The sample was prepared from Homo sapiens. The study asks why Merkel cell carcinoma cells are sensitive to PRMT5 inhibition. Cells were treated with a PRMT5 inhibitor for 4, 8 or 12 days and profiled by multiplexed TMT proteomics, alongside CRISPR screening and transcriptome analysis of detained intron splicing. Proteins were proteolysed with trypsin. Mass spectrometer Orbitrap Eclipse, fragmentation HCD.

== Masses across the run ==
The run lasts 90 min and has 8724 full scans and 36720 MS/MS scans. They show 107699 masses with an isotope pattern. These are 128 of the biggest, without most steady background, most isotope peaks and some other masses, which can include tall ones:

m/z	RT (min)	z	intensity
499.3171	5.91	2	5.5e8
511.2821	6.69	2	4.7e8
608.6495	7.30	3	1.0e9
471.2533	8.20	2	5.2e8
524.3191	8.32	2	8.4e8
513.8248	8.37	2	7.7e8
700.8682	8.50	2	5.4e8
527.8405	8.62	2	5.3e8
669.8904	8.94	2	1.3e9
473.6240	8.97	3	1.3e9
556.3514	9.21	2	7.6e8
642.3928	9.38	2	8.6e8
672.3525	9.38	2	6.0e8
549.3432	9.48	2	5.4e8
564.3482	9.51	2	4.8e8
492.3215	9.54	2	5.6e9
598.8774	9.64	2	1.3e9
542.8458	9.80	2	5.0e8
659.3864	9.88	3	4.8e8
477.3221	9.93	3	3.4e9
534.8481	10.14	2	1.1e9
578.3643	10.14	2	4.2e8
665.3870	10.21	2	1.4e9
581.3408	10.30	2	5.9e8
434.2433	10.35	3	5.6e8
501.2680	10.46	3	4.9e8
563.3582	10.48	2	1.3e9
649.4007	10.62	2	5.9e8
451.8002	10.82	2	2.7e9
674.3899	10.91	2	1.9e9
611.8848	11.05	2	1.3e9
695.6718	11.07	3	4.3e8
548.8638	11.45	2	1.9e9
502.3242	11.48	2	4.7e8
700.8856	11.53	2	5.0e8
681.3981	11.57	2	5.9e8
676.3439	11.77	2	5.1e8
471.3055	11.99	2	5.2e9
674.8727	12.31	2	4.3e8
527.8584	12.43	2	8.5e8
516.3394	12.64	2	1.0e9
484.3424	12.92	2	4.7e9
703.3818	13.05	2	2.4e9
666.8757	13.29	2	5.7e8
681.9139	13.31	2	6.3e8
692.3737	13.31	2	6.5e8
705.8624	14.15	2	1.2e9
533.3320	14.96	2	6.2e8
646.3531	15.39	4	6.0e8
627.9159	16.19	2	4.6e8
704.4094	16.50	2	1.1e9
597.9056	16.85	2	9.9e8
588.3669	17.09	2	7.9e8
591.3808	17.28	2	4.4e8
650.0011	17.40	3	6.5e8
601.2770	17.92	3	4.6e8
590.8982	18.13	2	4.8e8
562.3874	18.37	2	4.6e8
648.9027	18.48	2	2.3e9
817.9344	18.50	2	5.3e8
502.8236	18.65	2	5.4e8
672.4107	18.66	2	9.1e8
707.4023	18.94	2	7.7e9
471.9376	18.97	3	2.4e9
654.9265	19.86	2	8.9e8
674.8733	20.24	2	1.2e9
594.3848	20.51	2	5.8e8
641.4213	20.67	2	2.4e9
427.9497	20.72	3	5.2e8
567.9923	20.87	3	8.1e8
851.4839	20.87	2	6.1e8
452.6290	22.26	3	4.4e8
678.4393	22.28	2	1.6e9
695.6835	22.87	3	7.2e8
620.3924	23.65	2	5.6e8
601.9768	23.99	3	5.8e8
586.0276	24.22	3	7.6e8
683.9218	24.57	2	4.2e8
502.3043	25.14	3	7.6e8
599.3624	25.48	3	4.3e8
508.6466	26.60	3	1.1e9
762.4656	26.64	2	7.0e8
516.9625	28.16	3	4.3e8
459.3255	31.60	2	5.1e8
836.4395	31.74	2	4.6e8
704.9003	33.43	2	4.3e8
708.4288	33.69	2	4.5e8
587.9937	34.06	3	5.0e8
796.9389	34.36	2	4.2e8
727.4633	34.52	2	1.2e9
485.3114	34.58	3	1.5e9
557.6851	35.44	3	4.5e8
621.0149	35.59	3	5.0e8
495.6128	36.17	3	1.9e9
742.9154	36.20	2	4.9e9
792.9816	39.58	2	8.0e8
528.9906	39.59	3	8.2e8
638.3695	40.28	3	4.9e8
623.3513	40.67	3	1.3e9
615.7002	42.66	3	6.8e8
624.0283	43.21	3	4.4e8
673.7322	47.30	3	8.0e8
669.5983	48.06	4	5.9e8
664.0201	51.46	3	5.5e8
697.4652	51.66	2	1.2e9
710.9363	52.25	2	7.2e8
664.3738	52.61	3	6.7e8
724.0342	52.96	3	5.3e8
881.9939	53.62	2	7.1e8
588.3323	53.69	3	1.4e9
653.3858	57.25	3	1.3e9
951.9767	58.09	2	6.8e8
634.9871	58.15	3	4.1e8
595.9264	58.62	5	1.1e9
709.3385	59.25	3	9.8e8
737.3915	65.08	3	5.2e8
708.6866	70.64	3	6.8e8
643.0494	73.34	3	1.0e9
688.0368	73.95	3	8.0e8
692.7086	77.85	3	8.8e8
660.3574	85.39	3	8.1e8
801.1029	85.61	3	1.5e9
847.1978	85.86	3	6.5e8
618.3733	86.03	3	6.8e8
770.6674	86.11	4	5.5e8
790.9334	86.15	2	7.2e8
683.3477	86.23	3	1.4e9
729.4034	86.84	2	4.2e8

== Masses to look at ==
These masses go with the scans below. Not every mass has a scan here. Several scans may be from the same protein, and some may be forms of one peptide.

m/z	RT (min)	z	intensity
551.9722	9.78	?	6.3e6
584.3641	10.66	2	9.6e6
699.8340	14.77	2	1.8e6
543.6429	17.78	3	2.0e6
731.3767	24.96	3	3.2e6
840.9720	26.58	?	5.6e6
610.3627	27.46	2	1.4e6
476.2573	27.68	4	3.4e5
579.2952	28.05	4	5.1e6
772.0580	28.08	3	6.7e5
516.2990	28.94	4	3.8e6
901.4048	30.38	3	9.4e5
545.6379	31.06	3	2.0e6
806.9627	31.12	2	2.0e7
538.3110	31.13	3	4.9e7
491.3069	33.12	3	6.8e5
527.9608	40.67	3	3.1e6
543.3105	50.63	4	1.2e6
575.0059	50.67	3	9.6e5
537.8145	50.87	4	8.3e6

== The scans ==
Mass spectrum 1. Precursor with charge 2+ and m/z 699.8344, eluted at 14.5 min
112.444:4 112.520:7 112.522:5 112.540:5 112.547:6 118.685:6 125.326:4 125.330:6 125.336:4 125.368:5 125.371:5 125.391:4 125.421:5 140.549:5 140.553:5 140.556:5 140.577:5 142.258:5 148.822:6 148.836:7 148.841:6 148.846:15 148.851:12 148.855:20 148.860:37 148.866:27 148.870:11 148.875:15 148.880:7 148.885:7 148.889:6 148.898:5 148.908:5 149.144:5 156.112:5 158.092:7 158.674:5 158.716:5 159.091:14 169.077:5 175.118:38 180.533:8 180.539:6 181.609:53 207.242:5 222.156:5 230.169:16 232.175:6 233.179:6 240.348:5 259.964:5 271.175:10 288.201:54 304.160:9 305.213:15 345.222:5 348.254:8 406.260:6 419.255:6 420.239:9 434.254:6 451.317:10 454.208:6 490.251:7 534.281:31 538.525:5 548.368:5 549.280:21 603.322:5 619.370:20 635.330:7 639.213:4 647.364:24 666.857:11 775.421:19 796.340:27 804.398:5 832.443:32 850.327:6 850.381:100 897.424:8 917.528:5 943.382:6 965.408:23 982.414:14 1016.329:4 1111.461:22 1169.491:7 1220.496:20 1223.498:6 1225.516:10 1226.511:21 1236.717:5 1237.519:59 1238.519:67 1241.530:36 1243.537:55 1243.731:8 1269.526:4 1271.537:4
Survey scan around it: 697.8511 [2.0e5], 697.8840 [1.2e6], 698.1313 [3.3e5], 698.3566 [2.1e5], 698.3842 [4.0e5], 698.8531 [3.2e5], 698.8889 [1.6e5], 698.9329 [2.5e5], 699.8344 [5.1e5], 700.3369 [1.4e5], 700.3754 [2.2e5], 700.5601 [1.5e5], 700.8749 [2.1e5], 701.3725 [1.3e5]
Peak labels:
  175.118 y(1)
  288.201 y(2)
  603.322 y(4)
  850.381 y(6)
  965.408 y(7)
  434.254 b(1)
  549.280 b(2)
  796.340 b(4)
  982.414 b(5)
  1111.461 b(6)
  158.092 y(1)-NH3
  271.175 y(2)-NH3
  406.260 a(1)
  159.091 immonium W
  305.213 whole tag
What it could be:
#1 [TMTpro]-EDSC[Carbamidomethyl]WELR	0.98
From: E3 ubiquitin-protein ligase UBR4 (UBR4, Q5T4S7)

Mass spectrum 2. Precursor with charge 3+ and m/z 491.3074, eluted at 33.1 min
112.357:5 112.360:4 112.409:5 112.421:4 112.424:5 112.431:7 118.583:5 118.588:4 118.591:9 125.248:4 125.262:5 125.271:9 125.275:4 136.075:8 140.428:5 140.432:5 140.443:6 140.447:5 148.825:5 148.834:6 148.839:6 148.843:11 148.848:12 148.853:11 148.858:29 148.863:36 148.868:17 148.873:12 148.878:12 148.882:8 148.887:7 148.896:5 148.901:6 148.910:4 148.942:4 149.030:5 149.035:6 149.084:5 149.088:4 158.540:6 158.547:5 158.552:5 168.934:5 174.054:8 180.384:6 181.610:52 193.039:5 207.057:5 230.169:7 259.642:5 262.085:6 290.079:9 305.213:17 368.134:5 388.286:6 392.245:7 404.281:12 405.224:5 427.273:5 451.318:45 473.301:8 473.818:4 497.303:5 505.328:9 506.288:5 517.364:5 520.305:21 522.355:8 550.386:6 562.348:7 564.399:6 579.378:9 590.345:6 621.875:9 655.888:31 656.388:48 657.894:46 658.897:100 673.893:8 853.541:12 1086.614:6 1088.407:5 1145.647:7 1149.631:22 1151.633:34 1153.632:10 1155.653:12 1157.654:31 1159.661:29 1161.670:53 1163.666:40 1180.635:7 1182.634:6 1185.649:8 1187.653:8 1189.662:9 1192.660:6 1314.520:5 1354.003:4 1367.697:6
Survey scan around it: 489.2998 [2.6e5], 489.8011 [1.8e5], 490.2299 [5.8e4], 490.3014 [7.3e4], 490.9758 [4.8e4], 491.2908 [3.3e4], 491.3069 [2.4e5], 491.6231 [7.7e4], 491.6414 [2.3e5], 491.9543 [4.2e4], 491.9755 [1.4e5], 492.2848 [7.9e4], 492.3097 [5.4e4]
Peak labels: nothing assigned
What it could be: unidentified

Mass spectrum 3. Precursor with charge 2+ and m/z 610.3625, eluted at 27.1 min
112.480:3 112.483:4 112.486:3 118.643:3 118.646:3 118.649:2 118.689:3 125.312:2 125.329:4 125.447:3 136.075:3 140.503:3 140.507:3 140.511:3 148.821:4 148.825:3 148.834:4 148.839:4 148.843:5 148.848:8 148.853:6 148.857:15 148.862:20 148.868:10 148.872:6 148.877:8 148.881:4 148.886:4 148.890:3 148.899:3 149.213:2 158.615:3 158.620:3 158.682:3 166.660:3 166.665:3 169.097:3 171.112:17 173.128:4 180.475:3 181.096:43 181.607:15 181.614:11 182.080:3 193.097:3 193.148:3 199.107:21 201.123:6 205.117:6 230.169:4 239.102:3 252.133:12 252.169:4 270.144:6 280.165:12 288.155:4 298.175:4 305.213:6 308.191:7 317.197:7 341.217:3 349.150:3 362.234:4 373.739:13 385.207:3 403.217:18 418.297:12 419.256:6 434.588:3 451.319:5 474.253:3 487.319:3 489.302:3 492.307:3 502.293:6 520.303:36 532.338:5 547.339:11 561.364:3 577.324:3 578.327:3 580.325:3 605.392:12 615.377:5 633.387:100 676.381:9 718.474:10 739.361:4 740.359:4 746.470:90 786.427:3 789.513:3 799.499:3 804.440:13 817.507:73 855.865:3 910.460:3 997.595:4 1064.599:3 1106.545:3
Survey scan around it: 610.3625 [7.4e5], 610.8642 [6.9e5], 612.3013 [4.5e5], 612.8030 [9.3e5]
Peak labels:
  205.117 y(2)
  403.217 y(4)
  474.253 y(5)
  362.234 b(1)
  419.256 b(2)
  520.303 b(3)
  633.387 b(4)
  746.470 b(5)
  817.507 b(6)
  288.155 y(3)-H2O
  385.207 y(4)-H2O
  502.293 b(3)-H2O
  615.377 b(4)-H2O
  799.499 b(6)-H2O
  997.595 b(8)-H2O
  492.307 a(3)
  605.392 a(4)
  718.474 a(5)
  789.513 a(6)
  169.097 internal AP
  171.112 internal PT-CO
  173.128 internal TV-CO
  181.096 internal PT-H2O
  199.107 internal PT
  201.123 internal TV
  252.133 internal APT-H2O
  270.144 internal APT
  280.165 internal PTV-H2O
  298.175 internal PTV
  305.213 whole tag
What it could be:
#1 [TMTpro]-GGTILAPTVS	0.99
From: Probable ATP-dependent RNA helicase DDX46 (DDX46, Q7L014)

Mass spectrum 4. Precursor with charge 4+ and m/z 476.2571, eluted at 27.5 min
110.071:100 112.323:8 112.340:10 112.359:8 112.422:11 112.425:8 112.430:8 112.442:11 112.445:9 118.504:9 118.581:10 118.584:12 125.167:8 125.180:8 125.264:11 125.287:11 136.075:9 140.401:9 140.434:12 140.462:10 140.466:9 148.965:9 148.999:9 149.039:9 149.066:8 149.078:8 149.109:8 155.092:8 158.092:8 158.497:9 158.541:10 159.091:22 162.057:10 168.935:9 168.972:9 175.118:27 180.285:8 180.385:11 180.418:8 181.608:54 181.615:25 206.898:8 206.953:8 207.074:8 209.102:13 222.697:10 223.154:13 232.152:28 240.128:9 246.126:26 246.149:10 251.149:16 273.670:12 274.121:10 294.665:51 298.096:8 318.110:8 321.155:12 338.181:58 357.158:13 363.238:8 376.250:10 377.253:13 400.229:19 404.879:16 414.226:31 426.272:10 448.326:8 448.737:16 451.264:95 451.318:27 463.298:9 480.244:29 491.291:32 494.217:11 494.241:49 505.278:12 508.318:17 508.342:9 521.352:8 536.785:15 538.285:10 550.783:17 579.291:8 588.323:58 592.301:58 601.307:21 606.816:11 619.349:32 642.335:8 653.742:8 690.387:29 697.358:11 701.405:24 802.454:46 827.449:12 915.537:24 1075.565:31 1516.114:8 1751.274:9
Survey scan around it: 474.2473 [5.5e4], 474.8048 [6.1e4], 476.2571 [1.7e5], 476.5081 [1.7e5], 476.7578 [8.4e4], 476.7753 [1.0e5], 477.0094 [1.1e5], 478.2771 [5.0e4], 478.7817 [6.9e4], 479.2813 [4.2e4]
Peak labels:
  175.118 y(1)
  338.181 y(2)
  451.264 y(3)
  588.323 y(4)
  294.665 y(4)++
  701.405 y(5)
  802.454 y(6)
  915.537 y(7)
  1075.565 y(8)
  538.285 y(8)++
  606.816 y(9)++
  404.879 y(9)+++
  642.335 y(10)++
  491.291 b(1)
  619.349 b(2)
  690.387 b(3)
  827.449 b(4)
  414.226 b(4)++
  494.241 b(5)++
  550.783 b(6)++
  601.307 b(7)++
  158.092 y(1)-NH3
  321.155 y(2)-NH3
  697.358 y(11)-H2O++
  592.301 b(7)-H2O++
  463.298 a(1)
  209.102 internal AH
  223.154 internal LH-CO
  246.126 internal C[Carbamidomethyl]L-CO
  251.149 internal LH
  274.121 internal C[Carbamidomethyl]L
  298.096 internal HC[Carbamidomethyl]
  110.071 immonium H
  136.075 immonium Y
  159.091 immonium W
What it could be:
#1 [TMTpro]-WQAHC[Carbamidomethyl]LTLHIYR	0.99
From: E3 ubiquitin-protein ligase UBR4 (UBR4, Q5T4S7)

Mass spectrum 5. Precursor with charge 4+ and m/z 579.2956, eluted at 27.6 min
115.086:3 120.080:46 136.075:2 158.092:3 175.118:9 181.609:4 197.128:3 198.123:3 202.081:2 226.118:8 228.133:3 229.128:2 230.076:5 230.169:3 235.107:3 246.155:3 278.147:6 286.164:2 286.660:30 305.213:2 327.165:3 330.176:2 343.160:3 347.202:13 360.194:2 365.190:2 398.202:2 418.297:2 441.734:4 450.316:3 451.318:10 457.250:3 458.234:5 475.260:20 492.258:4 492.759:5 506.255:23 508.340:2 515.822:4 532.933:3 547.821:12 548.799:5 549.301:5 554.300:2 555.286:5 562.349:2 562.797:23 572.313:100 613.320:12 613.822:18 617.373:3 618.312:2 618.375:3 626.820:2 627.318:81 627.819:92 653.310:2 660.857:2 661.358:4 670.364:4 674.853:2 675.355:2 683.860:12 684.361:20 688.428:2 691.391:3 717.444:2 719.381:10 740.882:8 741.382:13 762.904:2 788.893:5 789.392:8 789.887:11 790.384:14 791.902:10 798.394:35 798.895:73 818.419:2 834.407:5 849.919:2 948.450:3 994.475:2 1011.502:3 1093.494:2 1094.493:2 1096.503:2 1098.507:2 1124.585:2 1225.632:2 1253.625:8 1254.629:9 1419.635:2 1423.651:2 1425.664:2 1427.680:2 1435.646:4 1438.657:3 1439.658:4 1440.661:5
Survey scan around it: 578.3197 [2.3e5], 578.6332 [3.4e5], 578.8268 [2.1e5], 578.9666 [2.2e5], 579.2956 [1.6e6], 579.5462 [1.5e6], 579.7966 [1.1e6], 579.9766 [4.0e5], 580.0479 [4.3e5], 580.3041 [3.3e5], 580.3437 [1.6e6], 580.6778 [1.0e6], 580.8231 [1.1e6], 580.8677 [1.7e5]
Peak labels:
  175.118 y(1)
  246.155 y(2)
  347.202 y(3)
  475.260 y(4)
  572.313 y(5)
  286.660 y(5)++
  719.381 y(6)
  360.194 y(6)++
  834.407 y(7)
  948.450 y(8)
  441.734 b(4)++
  1011.502 b(5)
  506.255 b(5)++
  1124.585 b(6)
  562.797 b(6)++
  1253.625 b(7)
  627.318 b(7)++
  683.860 b(8)++
  740.882 b(9)++
  798.394 b(10)++
  158.092 y(1)-NH3
  229.128 y(2)-NH3
  330.176 y(3)-NH3
  457.250 y(4)-H2O
  458.234 y(4)-NH3
  554.300 y(5)-H2O
  555.286 y(5)-NH3
  278.147 y(5)-NH3++
  994.475 b(5)-NH3
  618.312 b(7)-H2O++
  674.853 b(8)-H2O++
  789.392 b(10)-H2O++
  789.887 b(10)-NH3++
  1225.632 a(7)
  198.123 internal PQ-CO
  202.081 internal ND-CO
  226.118 internal PQ
  228.133 internal IN
  230.076 internal ND
  327.165 internal PQT
  343.160 internal IND
  398.202 internal PQTA
  120.080 immonium F
  136.075 immonium Y
  305.213 whole tag
  627.819 b(7)++ isotope
  675.355 b(8)-H2O++ isotope
  741.382 b(9)++ isotope
  790.384 b(10)-NH3++ isotope
  1254.629 b(7) isotope
What it could be:
#1 [TMTpro]-RYEEELEINDFPQTAR	0.99
From: Probable ATP-dependent RNA helicase DDX46 (DDX46, Q7L014)

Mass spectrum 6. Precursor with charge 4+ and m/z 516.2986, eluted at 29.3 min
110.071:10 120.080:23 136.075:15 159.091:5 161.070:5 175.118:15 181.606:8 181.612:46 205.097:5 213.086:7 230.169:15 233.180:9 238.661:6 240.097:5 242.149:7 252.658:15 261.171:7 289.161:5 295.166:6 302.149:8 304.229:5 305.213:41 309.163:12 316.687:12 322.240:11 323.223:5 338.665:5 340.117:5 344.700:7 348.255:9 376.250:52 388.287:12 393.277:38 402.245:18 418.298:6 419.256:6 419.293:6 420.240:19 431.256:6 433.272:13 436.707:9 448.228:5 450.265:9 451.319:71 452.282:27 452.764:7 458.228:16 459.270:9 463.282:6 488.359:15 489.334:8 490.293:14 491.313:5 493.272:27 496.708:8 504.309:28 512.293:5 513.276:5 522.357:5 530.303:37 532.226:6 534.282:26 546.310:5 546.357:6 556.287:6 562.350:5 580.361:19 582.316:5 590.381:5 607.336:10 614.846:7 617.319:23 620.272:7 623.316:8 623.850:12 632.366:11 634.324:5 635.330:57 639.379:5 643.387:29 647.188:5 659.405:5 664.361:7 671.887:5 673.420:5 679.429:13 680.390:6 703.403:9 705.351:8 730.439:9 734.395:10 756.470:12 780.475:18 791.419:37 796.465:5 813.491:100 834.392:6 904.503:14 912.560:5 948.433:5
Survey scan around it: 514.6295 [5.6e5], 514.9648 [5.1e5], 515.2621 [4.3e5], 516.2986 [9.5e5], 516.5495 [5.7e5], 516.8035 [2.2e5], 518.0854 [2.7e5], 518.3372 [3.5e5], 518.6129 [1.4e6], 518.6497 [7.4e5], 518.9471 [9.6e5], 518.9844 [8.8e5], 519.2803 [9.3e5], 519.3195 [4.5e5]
Peak labels:
  451.319 y(1)
  580.361 y(2)
  679.429 y(3)
  780.475 y(4)
  459.270 y(5)++
  623.850 y(8)++
  680.390 y(9)++
  376.250 b(1)
  504.309 b(2)
  632.366 b(3)
  703.403 b(4)
  562.350 y(2)-H2O
  450.265 y(5)-H2O++
  614.846 y(8)-H2O++
  348.255 a(1)
  110.071 immonium H
  305.213 whole tag
What it could be:
#1 [TMTpro]-AQQALSELHTVEK[TMTpro]	0.99
From: E3 ubiquitin-protein ligase UBR4 (UBR4, Q5T4S7)

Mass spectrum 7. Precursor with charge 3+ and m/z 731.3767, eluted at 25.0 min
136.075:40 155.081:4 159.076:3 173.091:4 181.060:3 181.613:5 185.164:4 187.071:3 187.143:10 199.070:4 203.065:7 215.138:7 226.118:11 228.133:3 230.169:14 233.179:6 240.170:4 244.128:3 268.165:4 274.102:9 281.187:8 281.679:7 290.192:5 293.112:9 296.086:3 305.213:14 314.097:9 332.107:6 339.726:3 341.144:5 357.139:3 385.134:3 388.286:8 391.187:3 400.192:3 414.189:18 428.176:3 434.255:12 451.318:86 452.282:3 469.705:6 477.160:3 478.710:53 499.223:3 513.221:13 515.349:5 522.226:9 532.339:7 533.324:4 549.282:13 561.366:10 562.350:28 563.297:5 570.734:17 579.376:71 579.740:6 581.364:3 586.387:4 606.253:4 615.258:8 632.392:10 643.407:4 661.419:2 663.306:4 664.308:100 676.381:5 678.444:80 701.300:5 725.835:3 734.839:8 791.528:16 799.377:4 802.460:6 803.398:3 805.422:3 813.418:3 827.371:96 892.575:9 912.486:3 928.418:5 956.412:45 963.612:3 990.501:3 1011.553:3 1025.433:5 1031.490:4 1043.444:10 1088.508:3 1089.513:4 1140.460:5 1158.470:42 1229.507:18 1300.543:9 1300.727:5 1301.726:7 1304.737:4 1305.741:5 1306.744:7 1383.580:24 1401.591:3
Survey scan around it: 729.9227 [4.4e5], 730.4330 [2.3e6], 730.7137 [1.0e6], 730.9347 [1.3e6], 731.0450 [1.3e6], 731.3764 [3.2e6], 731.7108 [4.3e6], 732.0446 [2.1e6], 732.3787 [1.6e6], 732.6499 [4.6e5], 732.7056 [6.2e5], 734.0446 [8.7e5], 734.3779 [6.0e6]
Peak labels:
  451.318 y(1)
  579.376 y(2)
  290.192 y(2)++
  678.444 y(3)
  339.726 y(3)++
  791.528 y(4)
  892.575 y(5)
  963.612 y(6)
  434.255 b(1)
  549.282 b(2)
  664.308 b(3)
  827.371 b(4)
  956.412 b(5)
  1043.444 b(6)
  1158.470 b(7)
  1229.507 b(8)
  1300.543 b(9)
  1401.591 b(10)
  561.366 y(2)-H2O
  562.350 y(2)-NH3
  281.679 y(2)-NH3++
  661.419 y(3)-NH3
  813.418 y(12)-H2O++
  1025.433 b(6)-H2O
  1140.460 b(7)-H2O
  1383.580 b(10)-H2O
  799.377 a(4)
  928.418 a(5)
  155.081 internal AT-H2O
  159.076 internal DA-CO
  173.091 internal AT
  187.071 internal DA
  187.143 internal TI-CO
  203.065 internal SD
  215.138 internal TI
  226.118 internal AAT-H2O
  228.133 internal VQ
  244.128 internal AAT
  274.102 internal SDA
  293.112 internal YE
  314.097 internal ESD-H2O
  332.107 internal ESD
  136.075 immonium Y
  305.213 whole tag
What it could be:
#1 [TMTpro]-EDDYESDAATIVQK[TMTpro]	0.99
From: E3 ubiquitin-protein ligase UBR4 (UBR4, Q5T4S7)

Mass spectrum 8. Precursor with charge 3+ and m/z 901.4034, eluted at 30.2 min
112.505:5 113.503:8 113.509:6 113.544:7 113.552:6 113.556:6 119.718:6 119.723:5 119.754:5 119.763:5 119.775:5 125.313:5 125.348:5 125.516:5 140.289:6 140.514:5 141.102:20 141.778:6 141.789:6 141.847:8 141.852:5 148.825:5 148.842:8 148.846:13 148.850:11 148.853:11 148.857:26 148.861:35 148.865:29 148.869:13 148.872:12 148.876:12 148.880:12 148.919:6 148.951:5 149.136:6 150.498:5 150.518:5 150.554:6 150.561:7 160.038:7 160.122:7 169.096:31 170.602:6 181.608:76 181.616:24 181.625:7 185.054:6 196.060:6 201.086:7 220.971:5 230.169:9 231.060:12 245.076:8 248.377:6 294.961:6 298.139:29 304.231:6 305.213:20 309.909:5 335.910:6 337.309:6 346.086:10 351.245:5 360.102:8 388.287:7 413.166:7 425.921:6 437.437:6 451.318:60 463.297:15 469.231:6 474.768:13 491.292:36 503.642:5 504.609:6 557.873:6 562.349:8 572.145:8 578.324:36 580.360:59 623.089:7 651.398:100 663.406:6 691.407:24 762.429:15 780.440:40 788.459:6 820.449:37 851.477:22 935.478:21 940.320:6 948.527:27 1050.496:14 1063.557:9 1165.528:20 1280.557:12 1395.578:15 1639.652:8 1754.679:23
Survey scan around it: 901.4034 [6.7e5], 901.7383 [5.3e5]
Peak labels:
  451.318 y(1)
  580.360 y(2)
  651.398 y(3)
  780.440 y(4)
  851.477 y(5)
  948.527 y(6)
  474.768 y(6)++
  1063.557 y(7)
  491.292 b(1)
  578.324 b(2)
  691.407 b(3)
  820.449 b(4)
  935.478 b(5)
  1050.496 b(6)
  1165.528 b(7)
  1280.557 b(8)
  1395.578 b(9)
  1639.652 b(11)
  1754.679 b(12)
  562.349 y(2)-H2O
  762.429 y(4)-H2O
  463.297 a(1)
  663.406 a(3)
  141.102 internal PA-CO
  169.096 internal PA
  201.086 internal AE
  231.060 internal DD
  245.076 internal ED
  298.139 internal PAE
  346.086 internal DDD
  360.102 internal EDD
  413.166 internal DPAE
  305.213 whole tag
What it could be:
#1 [TMTpro]-WSLEDDDDDEDDPAEAEK[TMTpro]	0.99
From: Probable ATP-dependent RNA helicase DDX46 (DDX46, Q7L014)

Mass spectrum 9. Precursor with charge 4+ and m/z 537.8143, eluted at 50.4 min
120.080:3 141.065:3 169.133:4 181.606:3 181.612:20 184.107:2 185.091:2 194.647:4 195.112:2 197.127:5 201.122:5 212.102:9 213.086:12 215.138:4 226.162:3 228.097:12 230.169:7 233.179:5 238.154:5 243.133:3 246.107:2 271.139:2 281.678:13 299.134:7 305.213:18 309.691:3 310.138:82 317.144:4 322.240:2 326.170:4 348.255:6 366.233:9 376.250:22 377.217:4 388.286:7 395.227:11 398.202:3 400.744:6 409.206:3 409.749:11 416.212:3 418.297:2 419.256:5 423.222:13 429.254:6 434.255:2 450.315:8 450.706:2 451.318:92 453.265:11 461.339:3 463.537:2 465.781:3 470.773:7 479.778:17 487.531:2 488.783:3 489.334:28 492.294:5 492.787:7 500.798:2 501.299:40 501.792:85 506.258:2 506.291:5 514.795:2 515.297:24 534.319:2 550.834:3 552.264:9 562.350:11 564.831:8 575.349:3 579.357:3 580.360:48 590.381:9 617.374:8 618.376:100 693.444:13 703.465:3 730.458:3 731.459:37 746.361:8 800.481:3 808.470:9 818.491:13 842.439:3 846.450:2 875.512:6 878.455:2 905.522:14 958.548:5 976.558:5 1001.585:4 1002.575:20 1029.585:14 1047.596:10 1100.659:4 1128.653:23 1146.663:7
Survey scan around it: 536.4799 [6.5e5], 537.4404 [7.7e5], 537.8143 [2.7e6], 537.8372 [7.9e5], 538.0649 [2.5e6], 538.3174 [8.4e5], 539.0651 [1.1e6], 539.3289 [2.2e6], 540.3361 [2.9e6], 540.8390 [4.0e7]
Peak labels:
  451.318 y(1)
  226.162 y(1)++
  580.360 y(2)
  693.444 y(3)
  808.470 y(4)
  905.522 y(5)
  453.265 y(5)++
  1002.575 y(6)
  501.792 y(6)++
  376.250 b(1)
  489.334 b(2)
  618.376 b(3)
  731.459 b(4)
  818.491 b(5)
  875.512 b(6)
  976.558 b(7)
  1047.596 b(8)
  1146.663 b(9)
  562.350 y(2)-H2O
  281.678 y(2)-H2O++
  492.787 y(6)-H2O++
  800.481 b(5)-H2O
  958.548 b(7)-H2O
  1029.585 b(8)-H2O
  1128.653 b(9)-H2O
  348.255 a(1)
  461.339 a(2)
  590.381 a(3)
  703.465 a(4)
  169.133 internal VP-CO
  185.091 internal PD-CO
  195.112 internal PP
  197.127 internal VP
  201.122 internal LS
  213.086 internal PD
  215.138 internal LE-CO
  228.097 internal SGT-H2O
  243.133 internal LE
  246.107 internal SGT
  310.138 internal PPD
  317.144 internal SGTA
  326.170 internal PDL
  409.206 internal VPPD
  423.222 internal PPDL
  552.264 internal PPDLE
  305.213 whole tag
What it could be:
#1 [TMTpro]-ALELSGTAVPPDLEK[TMTpro]	0.99
From: Probable ATP-dependent RNA helicase DDX46 (DDX46, Q7L014)

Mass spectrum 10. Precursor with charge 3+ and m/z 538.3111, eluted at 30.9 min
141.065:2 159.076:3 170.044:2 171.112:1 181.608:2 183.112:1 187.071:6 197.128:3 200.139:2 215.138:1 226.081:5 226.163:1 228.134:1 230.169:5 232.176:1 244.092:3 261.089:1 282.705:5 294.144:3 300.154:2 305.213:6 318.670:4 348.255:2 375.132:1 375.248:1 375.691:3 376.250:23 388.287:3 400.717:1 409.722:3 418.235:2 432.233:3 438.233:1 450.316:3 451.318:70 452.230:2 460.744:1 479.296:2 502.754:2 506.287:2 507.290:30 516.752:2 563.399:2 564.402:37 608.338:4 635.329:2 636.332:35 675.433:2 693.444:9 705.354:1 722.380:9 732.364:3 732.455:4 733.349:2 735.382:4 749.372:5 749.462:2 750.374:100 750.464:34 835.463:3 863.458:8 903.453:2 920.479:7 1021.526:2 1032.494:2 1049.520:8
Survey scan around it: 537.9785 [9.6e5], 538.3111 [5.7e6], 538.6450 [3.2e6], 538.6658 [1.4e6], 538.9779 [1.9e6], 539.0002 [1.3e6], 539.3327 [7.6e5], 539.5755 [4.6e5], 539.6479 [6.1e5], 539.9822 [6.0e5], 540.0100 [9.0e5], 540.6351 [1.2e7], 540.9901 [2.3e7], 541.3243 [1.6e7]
Peak labels:
  451.318 y(1)
  226.163 y(1)++
  564.402 y(2)
  282.705 y(2)++
  693.444 y(3)
  750.464 y(4)
  376.250 b(1)
  507.290 b(2)
  636.332 b(3)
  750.374 b(4)
  863.458 b(5)
  920.479 b(6)
  1049.520 b(7)
  675.433 y(3)-H2O
  732.455 y(4)-H2O
  732.364 b(4)-H2O
  733.349 b(4)-NH3
  903.453 b(6)-NH3
  1032.494 b(7)-NH3
  348.255 a(1)
  479.296 a(2)
  608.338 a(3)
  722.380 a(4)
  835.463 a(5)
  1021.526 a(7)
  159.076 internal GE-CO
  171.112 internal IG
  187.071 internal GE
  200.139 internal NI-CO
  226.081 internal EN-H2O
  228.134 internal NI
  244.092 internal EN
  261.089 internal ME
  300.154 internal IGE
  375.132 internal MEN
  305.213 whole tag
What it could be:
#1 [TMTpro]-AMENIGELK[TMTpro]	0.99
From: Probable ATP-dependent RNA helicase DDX46 (DDX46, Q7L014)

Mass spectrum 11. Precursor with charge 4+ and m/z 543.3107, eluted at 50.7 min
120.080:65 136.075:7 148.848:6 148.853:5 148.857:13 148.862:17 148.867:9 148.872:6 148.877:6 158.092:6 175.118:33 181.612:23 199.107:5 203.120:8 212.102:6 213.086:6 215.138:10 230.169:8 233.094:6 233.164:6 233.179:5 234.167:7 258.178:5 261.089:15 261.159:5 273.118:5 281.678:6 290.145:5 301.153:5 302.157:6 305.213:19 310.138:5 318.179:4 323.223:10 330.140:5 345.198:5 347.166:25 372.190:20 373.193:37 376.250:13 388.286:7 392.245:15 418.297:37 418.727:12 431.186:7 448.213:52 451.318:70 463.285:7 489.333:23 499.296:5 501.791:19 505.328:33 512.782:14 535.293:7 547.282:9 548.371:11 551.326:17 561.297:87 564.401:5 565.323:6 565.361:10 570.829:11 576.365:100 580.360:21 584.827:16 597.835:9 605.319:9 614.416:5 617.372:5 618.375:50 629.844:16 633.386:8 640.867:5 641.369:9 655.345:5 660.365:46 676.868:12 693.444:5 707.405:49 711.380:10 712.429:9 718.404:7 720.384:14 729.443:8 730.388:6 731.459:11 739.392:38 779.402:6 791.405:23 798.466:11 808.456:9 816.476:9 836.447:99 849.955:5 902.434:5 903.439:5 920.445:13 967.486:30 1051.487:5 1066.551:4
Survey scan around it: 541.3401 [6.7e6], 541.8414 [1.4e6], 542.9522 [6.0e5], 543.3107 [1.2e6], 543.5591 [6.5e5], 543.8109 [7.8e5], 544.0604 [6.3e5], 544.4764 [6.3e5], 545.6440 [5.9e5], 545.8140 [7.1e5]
Against scan 9, this peptide measures about 21.99 Da heavier. Shared peaks include scan 9's b(1), b(2), b(3), b(4), y(1), y(2) and y(3). Moved by the same mass, divided by the ion's charge: scan 9's y(6)++ to 512.782.
Peak labels:
  451.318 y(1)
  580.360 y(2)
  693.444 y(3)
  512.782 y(6)++
  597.835 y(8)++
  676.868 y(10)++
  720.384 y(11)++
  376.250 b(1)
  489.333 b(2)
  618.375 b(3)
  731.459 b(4)
  281.678 y(2)-H2O++
  711.380 y(11)-H2O++
  305.213 whole tag
What it could be:
#1 [TMTpro]-ALELSGTAVPPDLEK[TMTpro] with a sodium ion in place of a proton (+21.982 Da); the site is not settled	0.90
From: Probable ATP-dependent RNA helicase DDX46 (DDX46, Q7L014)

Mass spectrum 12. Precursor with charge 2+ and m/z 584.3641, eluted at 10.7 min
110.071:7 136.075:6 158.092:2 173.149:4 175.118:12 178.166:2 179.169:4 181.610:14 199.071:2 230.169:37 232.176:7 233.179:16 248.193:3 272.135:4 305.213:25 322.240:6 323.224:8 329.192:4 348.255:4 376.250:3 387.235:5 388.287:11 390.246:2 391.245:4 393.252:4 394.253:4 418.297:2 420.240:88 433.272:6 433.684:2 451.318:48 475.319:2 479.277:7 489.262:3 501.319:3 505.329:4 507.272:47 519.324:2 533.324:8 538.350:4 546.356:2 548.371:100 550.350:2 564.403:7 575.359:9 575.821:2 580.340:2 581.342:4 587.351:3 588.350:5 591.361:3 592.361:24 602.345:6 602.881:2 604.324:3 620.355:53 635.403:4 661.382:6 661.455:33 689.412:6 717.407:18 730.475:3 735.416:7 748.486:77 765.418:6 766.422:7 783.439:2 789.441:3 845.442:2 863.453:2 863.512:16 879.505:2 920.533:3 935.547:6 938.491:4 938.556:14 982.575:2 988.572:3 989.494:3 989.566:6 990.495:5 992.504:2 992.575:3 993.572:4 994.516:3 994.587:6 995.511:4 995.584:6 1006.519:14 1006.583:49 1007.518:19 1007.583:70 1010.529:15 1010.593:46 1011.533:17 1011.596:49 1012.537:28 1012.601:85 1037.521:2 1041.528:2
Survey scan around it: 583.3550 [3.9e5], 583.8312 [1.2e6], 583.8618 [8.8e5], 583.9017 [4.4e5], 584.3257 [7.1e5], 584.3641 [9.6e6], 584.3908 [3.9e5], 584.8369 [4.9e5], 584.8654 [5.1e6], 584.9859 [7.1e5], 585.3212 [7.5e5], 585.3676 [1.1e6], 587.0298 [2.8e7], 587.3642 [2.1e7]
Peak labels: nothing assigned
What it could be: unknown

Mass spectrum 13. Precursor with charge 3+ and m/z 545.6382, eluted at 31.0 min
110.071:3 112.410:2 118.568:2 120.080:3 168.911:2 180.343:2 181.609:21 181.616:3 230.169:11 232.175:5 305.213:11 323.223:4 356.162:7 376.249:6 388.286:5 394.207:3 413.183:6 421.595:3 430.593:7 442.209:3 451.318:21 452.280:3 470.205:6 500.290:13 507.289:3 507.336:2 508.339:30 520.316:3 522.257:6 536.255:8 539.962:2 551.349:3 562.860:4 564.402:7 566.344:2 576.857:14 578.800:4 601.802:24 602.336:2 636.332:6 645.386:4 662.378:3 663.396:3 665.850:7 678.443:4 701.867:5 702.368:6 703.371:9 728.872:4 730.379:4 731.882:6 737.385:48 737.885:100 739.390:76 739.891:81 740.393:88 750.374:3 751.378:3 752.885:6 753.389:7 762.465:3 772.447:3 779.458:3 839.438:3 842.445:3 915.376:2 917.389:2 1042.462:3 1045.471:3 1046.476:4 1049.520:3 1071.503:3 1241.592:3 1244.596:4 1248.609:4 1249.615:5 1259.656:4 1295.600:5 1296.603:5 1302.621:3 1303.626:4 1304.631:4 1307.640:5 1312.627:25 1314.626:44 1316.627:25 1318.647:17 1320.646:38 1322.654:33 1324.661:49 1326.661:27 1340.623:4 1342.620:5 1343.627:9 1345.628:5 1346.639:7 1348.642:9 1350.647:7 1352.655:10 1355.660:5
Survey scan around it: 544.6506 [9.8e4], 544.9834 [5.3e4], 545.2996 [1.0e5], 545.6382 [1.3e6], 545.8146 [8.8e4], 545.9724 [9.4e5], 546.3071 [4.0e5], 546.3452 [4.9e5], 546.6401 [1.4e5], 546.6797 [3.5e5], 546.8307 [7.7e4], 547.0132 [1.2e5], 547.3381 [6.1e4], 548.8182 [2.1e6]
Peak labels:
  451.318 y(1)
  564.402 y(2)
  772.447 y(4)
  500.290 y(6)++
  1259.656 y(8)
  376.249 b(1)
  507.289 b(2)
  636.332 b(3)
  750.374 b(4)
  1071.503 b(7)
  539.962 precursor-NH3+++
  305.213 whole tag
What it could be:
#1 [TMTpro]-AMENIGELK[TMTpro] + a sodium ion in place of a proton (+21.982 Da) (site open)	0.40
From: Probable ATP-dependent RNA helicase DDX46 (DDX46, Q7L014), if the peptide is right

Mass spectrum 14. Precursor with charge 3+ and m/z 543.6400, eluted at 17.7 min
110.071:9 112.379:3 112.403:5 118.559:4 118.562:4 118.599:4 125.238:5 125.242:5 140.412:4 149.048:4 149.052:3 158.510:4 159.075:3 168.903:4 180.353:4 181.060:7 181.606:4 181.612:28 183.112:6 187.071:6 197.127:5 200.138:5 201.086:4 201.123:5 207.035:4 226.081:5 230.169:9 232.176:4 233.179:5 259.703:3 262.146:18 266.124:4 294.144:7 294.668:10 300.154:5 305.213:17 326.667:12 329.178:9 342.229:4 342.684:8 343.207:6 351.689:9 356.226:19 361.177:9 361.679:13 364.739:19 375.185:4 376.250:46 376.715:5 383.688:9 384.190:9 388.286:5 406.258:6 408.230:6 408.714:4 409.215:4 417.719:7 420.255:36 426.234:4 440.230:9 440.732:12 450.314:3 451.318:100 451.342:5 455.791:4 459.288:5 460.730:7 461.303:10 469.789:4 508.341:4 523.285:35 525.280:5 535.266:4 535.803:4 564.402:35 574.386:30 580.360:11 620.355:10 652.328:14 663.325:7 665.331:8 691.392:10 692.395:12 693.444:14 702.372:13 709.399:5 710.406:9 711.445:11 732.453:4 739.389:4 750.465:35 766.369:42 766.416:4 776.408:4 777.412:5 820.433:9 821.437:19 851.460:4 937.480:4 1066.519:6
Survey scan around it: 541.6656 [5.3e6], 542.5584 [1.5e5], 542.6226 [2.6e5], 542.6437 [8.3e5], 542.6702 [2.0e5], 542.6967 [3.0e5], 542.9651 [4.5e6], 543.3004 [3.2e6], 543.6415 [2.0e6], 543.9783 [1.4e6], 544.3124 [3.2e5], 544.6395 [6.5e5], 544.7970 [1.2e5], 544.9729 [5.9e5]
Against scan 10, the neutral mass is about 15.99 Da heavier. Shared peaks include scan 10's b(1), y(1), y(2), y(3) and y(4). Shifted by that mass: that scan's b(2) to 523.285, b(3) to 652.328, b(4) to 766.369.
Peak labels:
  451.318 y(1)
  564.402 y(2)
  693.444 y(3)
  750.465 y(4)
  376.250 b(1)
  523.285 b(2)
  652.328 b(3)
  766.369 b(4)
  732.453 y(4)-H2O
  459.288 b(2)-CH4SO
  702.372 b(4)-CH4SO
  300.154 internal IGE
  305.213 whole tag
What it could be:
#1 [TMTpro]-AM[Oxidation]ENIGELK[TMTpro]	0.99
From: Probable ATP-dependent RNA helicase DDX46 (DDX46, Q7L014)

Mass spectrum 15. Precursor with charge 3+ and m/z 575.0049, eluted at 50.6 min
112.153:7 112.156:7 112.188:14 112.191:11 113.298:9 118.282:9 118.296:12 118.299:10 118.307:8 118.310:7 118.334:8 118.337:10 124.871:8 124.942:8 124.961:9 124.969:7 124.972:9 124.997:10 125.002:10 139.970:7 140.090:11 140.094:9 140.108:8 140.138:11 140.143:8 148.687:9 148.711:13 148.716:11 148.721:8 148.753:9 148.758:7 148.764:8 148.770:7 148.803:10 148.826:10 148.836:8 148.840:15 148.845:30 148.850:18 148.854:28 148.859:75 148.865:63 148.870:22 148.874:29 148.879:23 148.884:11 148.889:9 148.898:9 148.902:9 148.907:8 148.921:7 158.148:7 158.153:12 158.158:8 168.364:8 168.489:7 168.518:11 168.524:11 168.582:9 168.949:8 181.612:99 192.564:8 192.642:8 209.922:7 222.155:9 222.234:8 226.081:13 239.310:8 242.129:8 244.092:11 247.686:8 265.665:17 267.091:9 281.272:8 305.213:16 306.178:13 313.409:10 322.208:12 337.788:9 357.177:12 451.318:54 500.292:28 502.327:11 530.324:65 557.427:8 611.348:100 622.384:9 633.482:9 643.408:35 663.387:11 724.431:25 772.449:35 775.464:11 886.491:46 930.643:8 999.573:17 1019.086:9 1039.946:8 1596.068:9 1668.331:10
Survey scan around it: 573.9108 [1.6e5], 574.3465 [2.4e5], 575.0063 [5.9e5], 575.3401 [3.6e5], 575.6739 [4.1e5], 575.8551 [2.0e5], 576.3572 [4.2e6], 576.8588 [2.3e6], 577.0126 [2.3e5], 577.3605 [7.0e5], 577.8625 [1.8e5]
Peak labels:
  451.318 y(1)
  611.348 y(2)
  306.178 y(2)++
  724.431 y(3)
  530.324 b(2)
  643.408 b(3)
  772.449 b(4)
  886.491 b(5)
  999.573 b(6)
  502.327 a(2)
  357.177 internal LEN
  305.213 whole tag
What it could be:
#1 [TMTpro]-PQLENLLC[Carbamidomethyl]K[TMTpro]	0.99
From: E3 ubiquitin-protein ligase UBR4 (UBR4, Q5T4S7)

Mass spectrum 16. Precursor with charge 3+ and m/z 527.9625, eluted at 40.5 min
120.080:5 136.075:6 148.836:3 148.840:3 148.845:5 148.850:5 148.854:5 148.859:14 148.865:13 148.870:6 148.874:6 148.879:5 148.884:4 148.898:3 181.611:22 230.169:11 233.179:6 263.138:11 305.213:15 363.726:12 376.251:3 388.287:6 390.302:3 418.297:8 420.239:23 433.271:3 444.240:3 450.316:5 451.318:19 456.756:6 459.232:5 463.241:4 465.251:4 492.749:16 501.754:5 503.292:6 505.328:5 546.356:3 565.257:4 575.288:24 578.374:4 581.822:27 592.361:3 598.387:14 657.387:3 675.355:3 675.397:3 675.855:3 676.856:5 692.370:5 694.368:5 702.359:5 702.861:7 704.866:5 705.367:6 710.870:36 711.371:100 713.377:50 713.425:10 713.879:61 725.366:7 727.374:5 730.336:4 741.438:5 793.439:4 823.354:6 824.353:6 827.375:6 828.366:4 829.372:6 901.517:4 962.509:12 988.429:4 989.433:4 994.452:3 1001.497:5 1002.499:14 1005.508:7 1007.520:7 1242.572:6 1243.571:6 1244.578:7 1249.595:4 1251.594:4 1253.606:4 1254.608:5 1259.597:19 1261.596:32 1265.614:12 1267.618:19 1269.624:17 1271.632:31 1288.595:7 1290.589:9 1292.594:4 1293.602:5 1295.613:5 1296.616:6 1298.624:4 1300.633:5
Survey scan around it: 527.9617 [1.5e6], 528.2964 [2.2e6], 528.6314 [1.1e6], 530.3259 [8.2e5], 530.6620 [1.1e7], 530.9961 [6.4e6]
Peak labels:
  451.318 y(1)
  598.387 y(2)
  581.822 y(7)++
  420.239 b(1)
  592.361 a(3)
  120.080 immonium F
  305.213 whole tag
What it could be:
#1 [TMTpro]-DSIINDFK[TMTpro] with a sodium ion in place of a proton (+21.982 Da) (unlocalised)	0.35
From: Probable ATP-dependent RNA helicase DDX46 (DDX46, Q7L014), if the peptide is right

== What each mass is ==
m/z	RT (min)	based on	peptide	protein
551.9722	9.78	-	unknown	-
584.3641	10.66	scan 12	unknown	-
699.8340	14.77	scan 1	[TMTpro]-EDSC[Carbamidomethyl]WELR	UBR4
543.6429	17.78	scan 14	[TMTpro]-AM[Oxidation]ENIGELK[TMTpro]	DDX46
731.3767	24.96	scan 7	[TMTpro]-EDDYESDAATIVQK[TMTpro]	UBR4
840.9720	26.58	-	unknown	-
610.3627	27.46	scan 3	[TMTpro]-GGTILAPTVS	DDX46
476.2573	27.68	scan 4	[TMTpro]-WQAHC[Carbamidomethyl]LTLHIYR	UBR4
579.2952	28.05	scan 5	[TMTpro]-RYEEELEINDFPQTAR	DDX46
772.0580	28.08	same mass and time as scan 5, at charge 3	[TMTpro]-RYEEELEINDFPQTAR	DDX46
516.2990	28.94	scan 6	[TMTpro]-AQQALSELHTVEK[TMTpro]	UBR4
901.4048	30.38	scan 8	[TMTpro]-WSLEDDDDDEDDPAEAEK[TMTpro]	DDX46
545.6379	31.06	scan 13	[TMTpro]-AMENIGELK[TMTpro] with a sodium ion in place of a proton (+21.982 Da) (unlocalised) (only a guess)	DDX46, if the peptide is right
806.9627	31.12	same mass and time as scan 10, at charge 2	[TMTpro]-AMENIGELK[TMTpro]	DDX46
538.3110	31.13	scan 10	[TMTpro]-AMENIGELK[TMTpro]	DDX46
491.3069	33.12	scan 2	unknown	-
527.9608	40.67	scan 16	[TMTpro]-DSIINDFK[TMTpro] plus a sodium ion in place of a proton (+21.982 Da), site not determined (only a guess)	DDX46, if the peptide is right
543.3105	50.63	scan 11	[TMTpro]-ALELSGTAVPPDLEK[TMTpro] + a sodium ion in place of a proton (+21.982 Da) (site open)	DDX46
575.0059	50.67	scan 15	[TMTpro]-PQLENLLC[Carbamidomethyl]K[TMTpro]	UBR4
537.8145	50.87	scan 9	[TMTpro]-ALELSGTAVPPDLEK[TMTpro]	DDX46

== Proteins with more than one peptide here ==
- Scans 1, 4, 6, 7 and 15: 5 peptides of E3 ubiquitin-protein ligase UBR4 (UBR4, Q5T4S7). These scans cover residues 367-380, 1838-1850, 3426-3437, 3758-3766 and 3982-3989 of its 5183 residues.
- Scans 3, 5, 8, 9, 10, 11 and 14: 5 peptides of Probable ATP-dependent RNA helicase DDX46 (DDX46, Q7L014). These scans cover residues 178-186, 198-215, 737-751, 883-892 and 931-946 of its 1031 residues. Scans 13 and 16 may belong here too.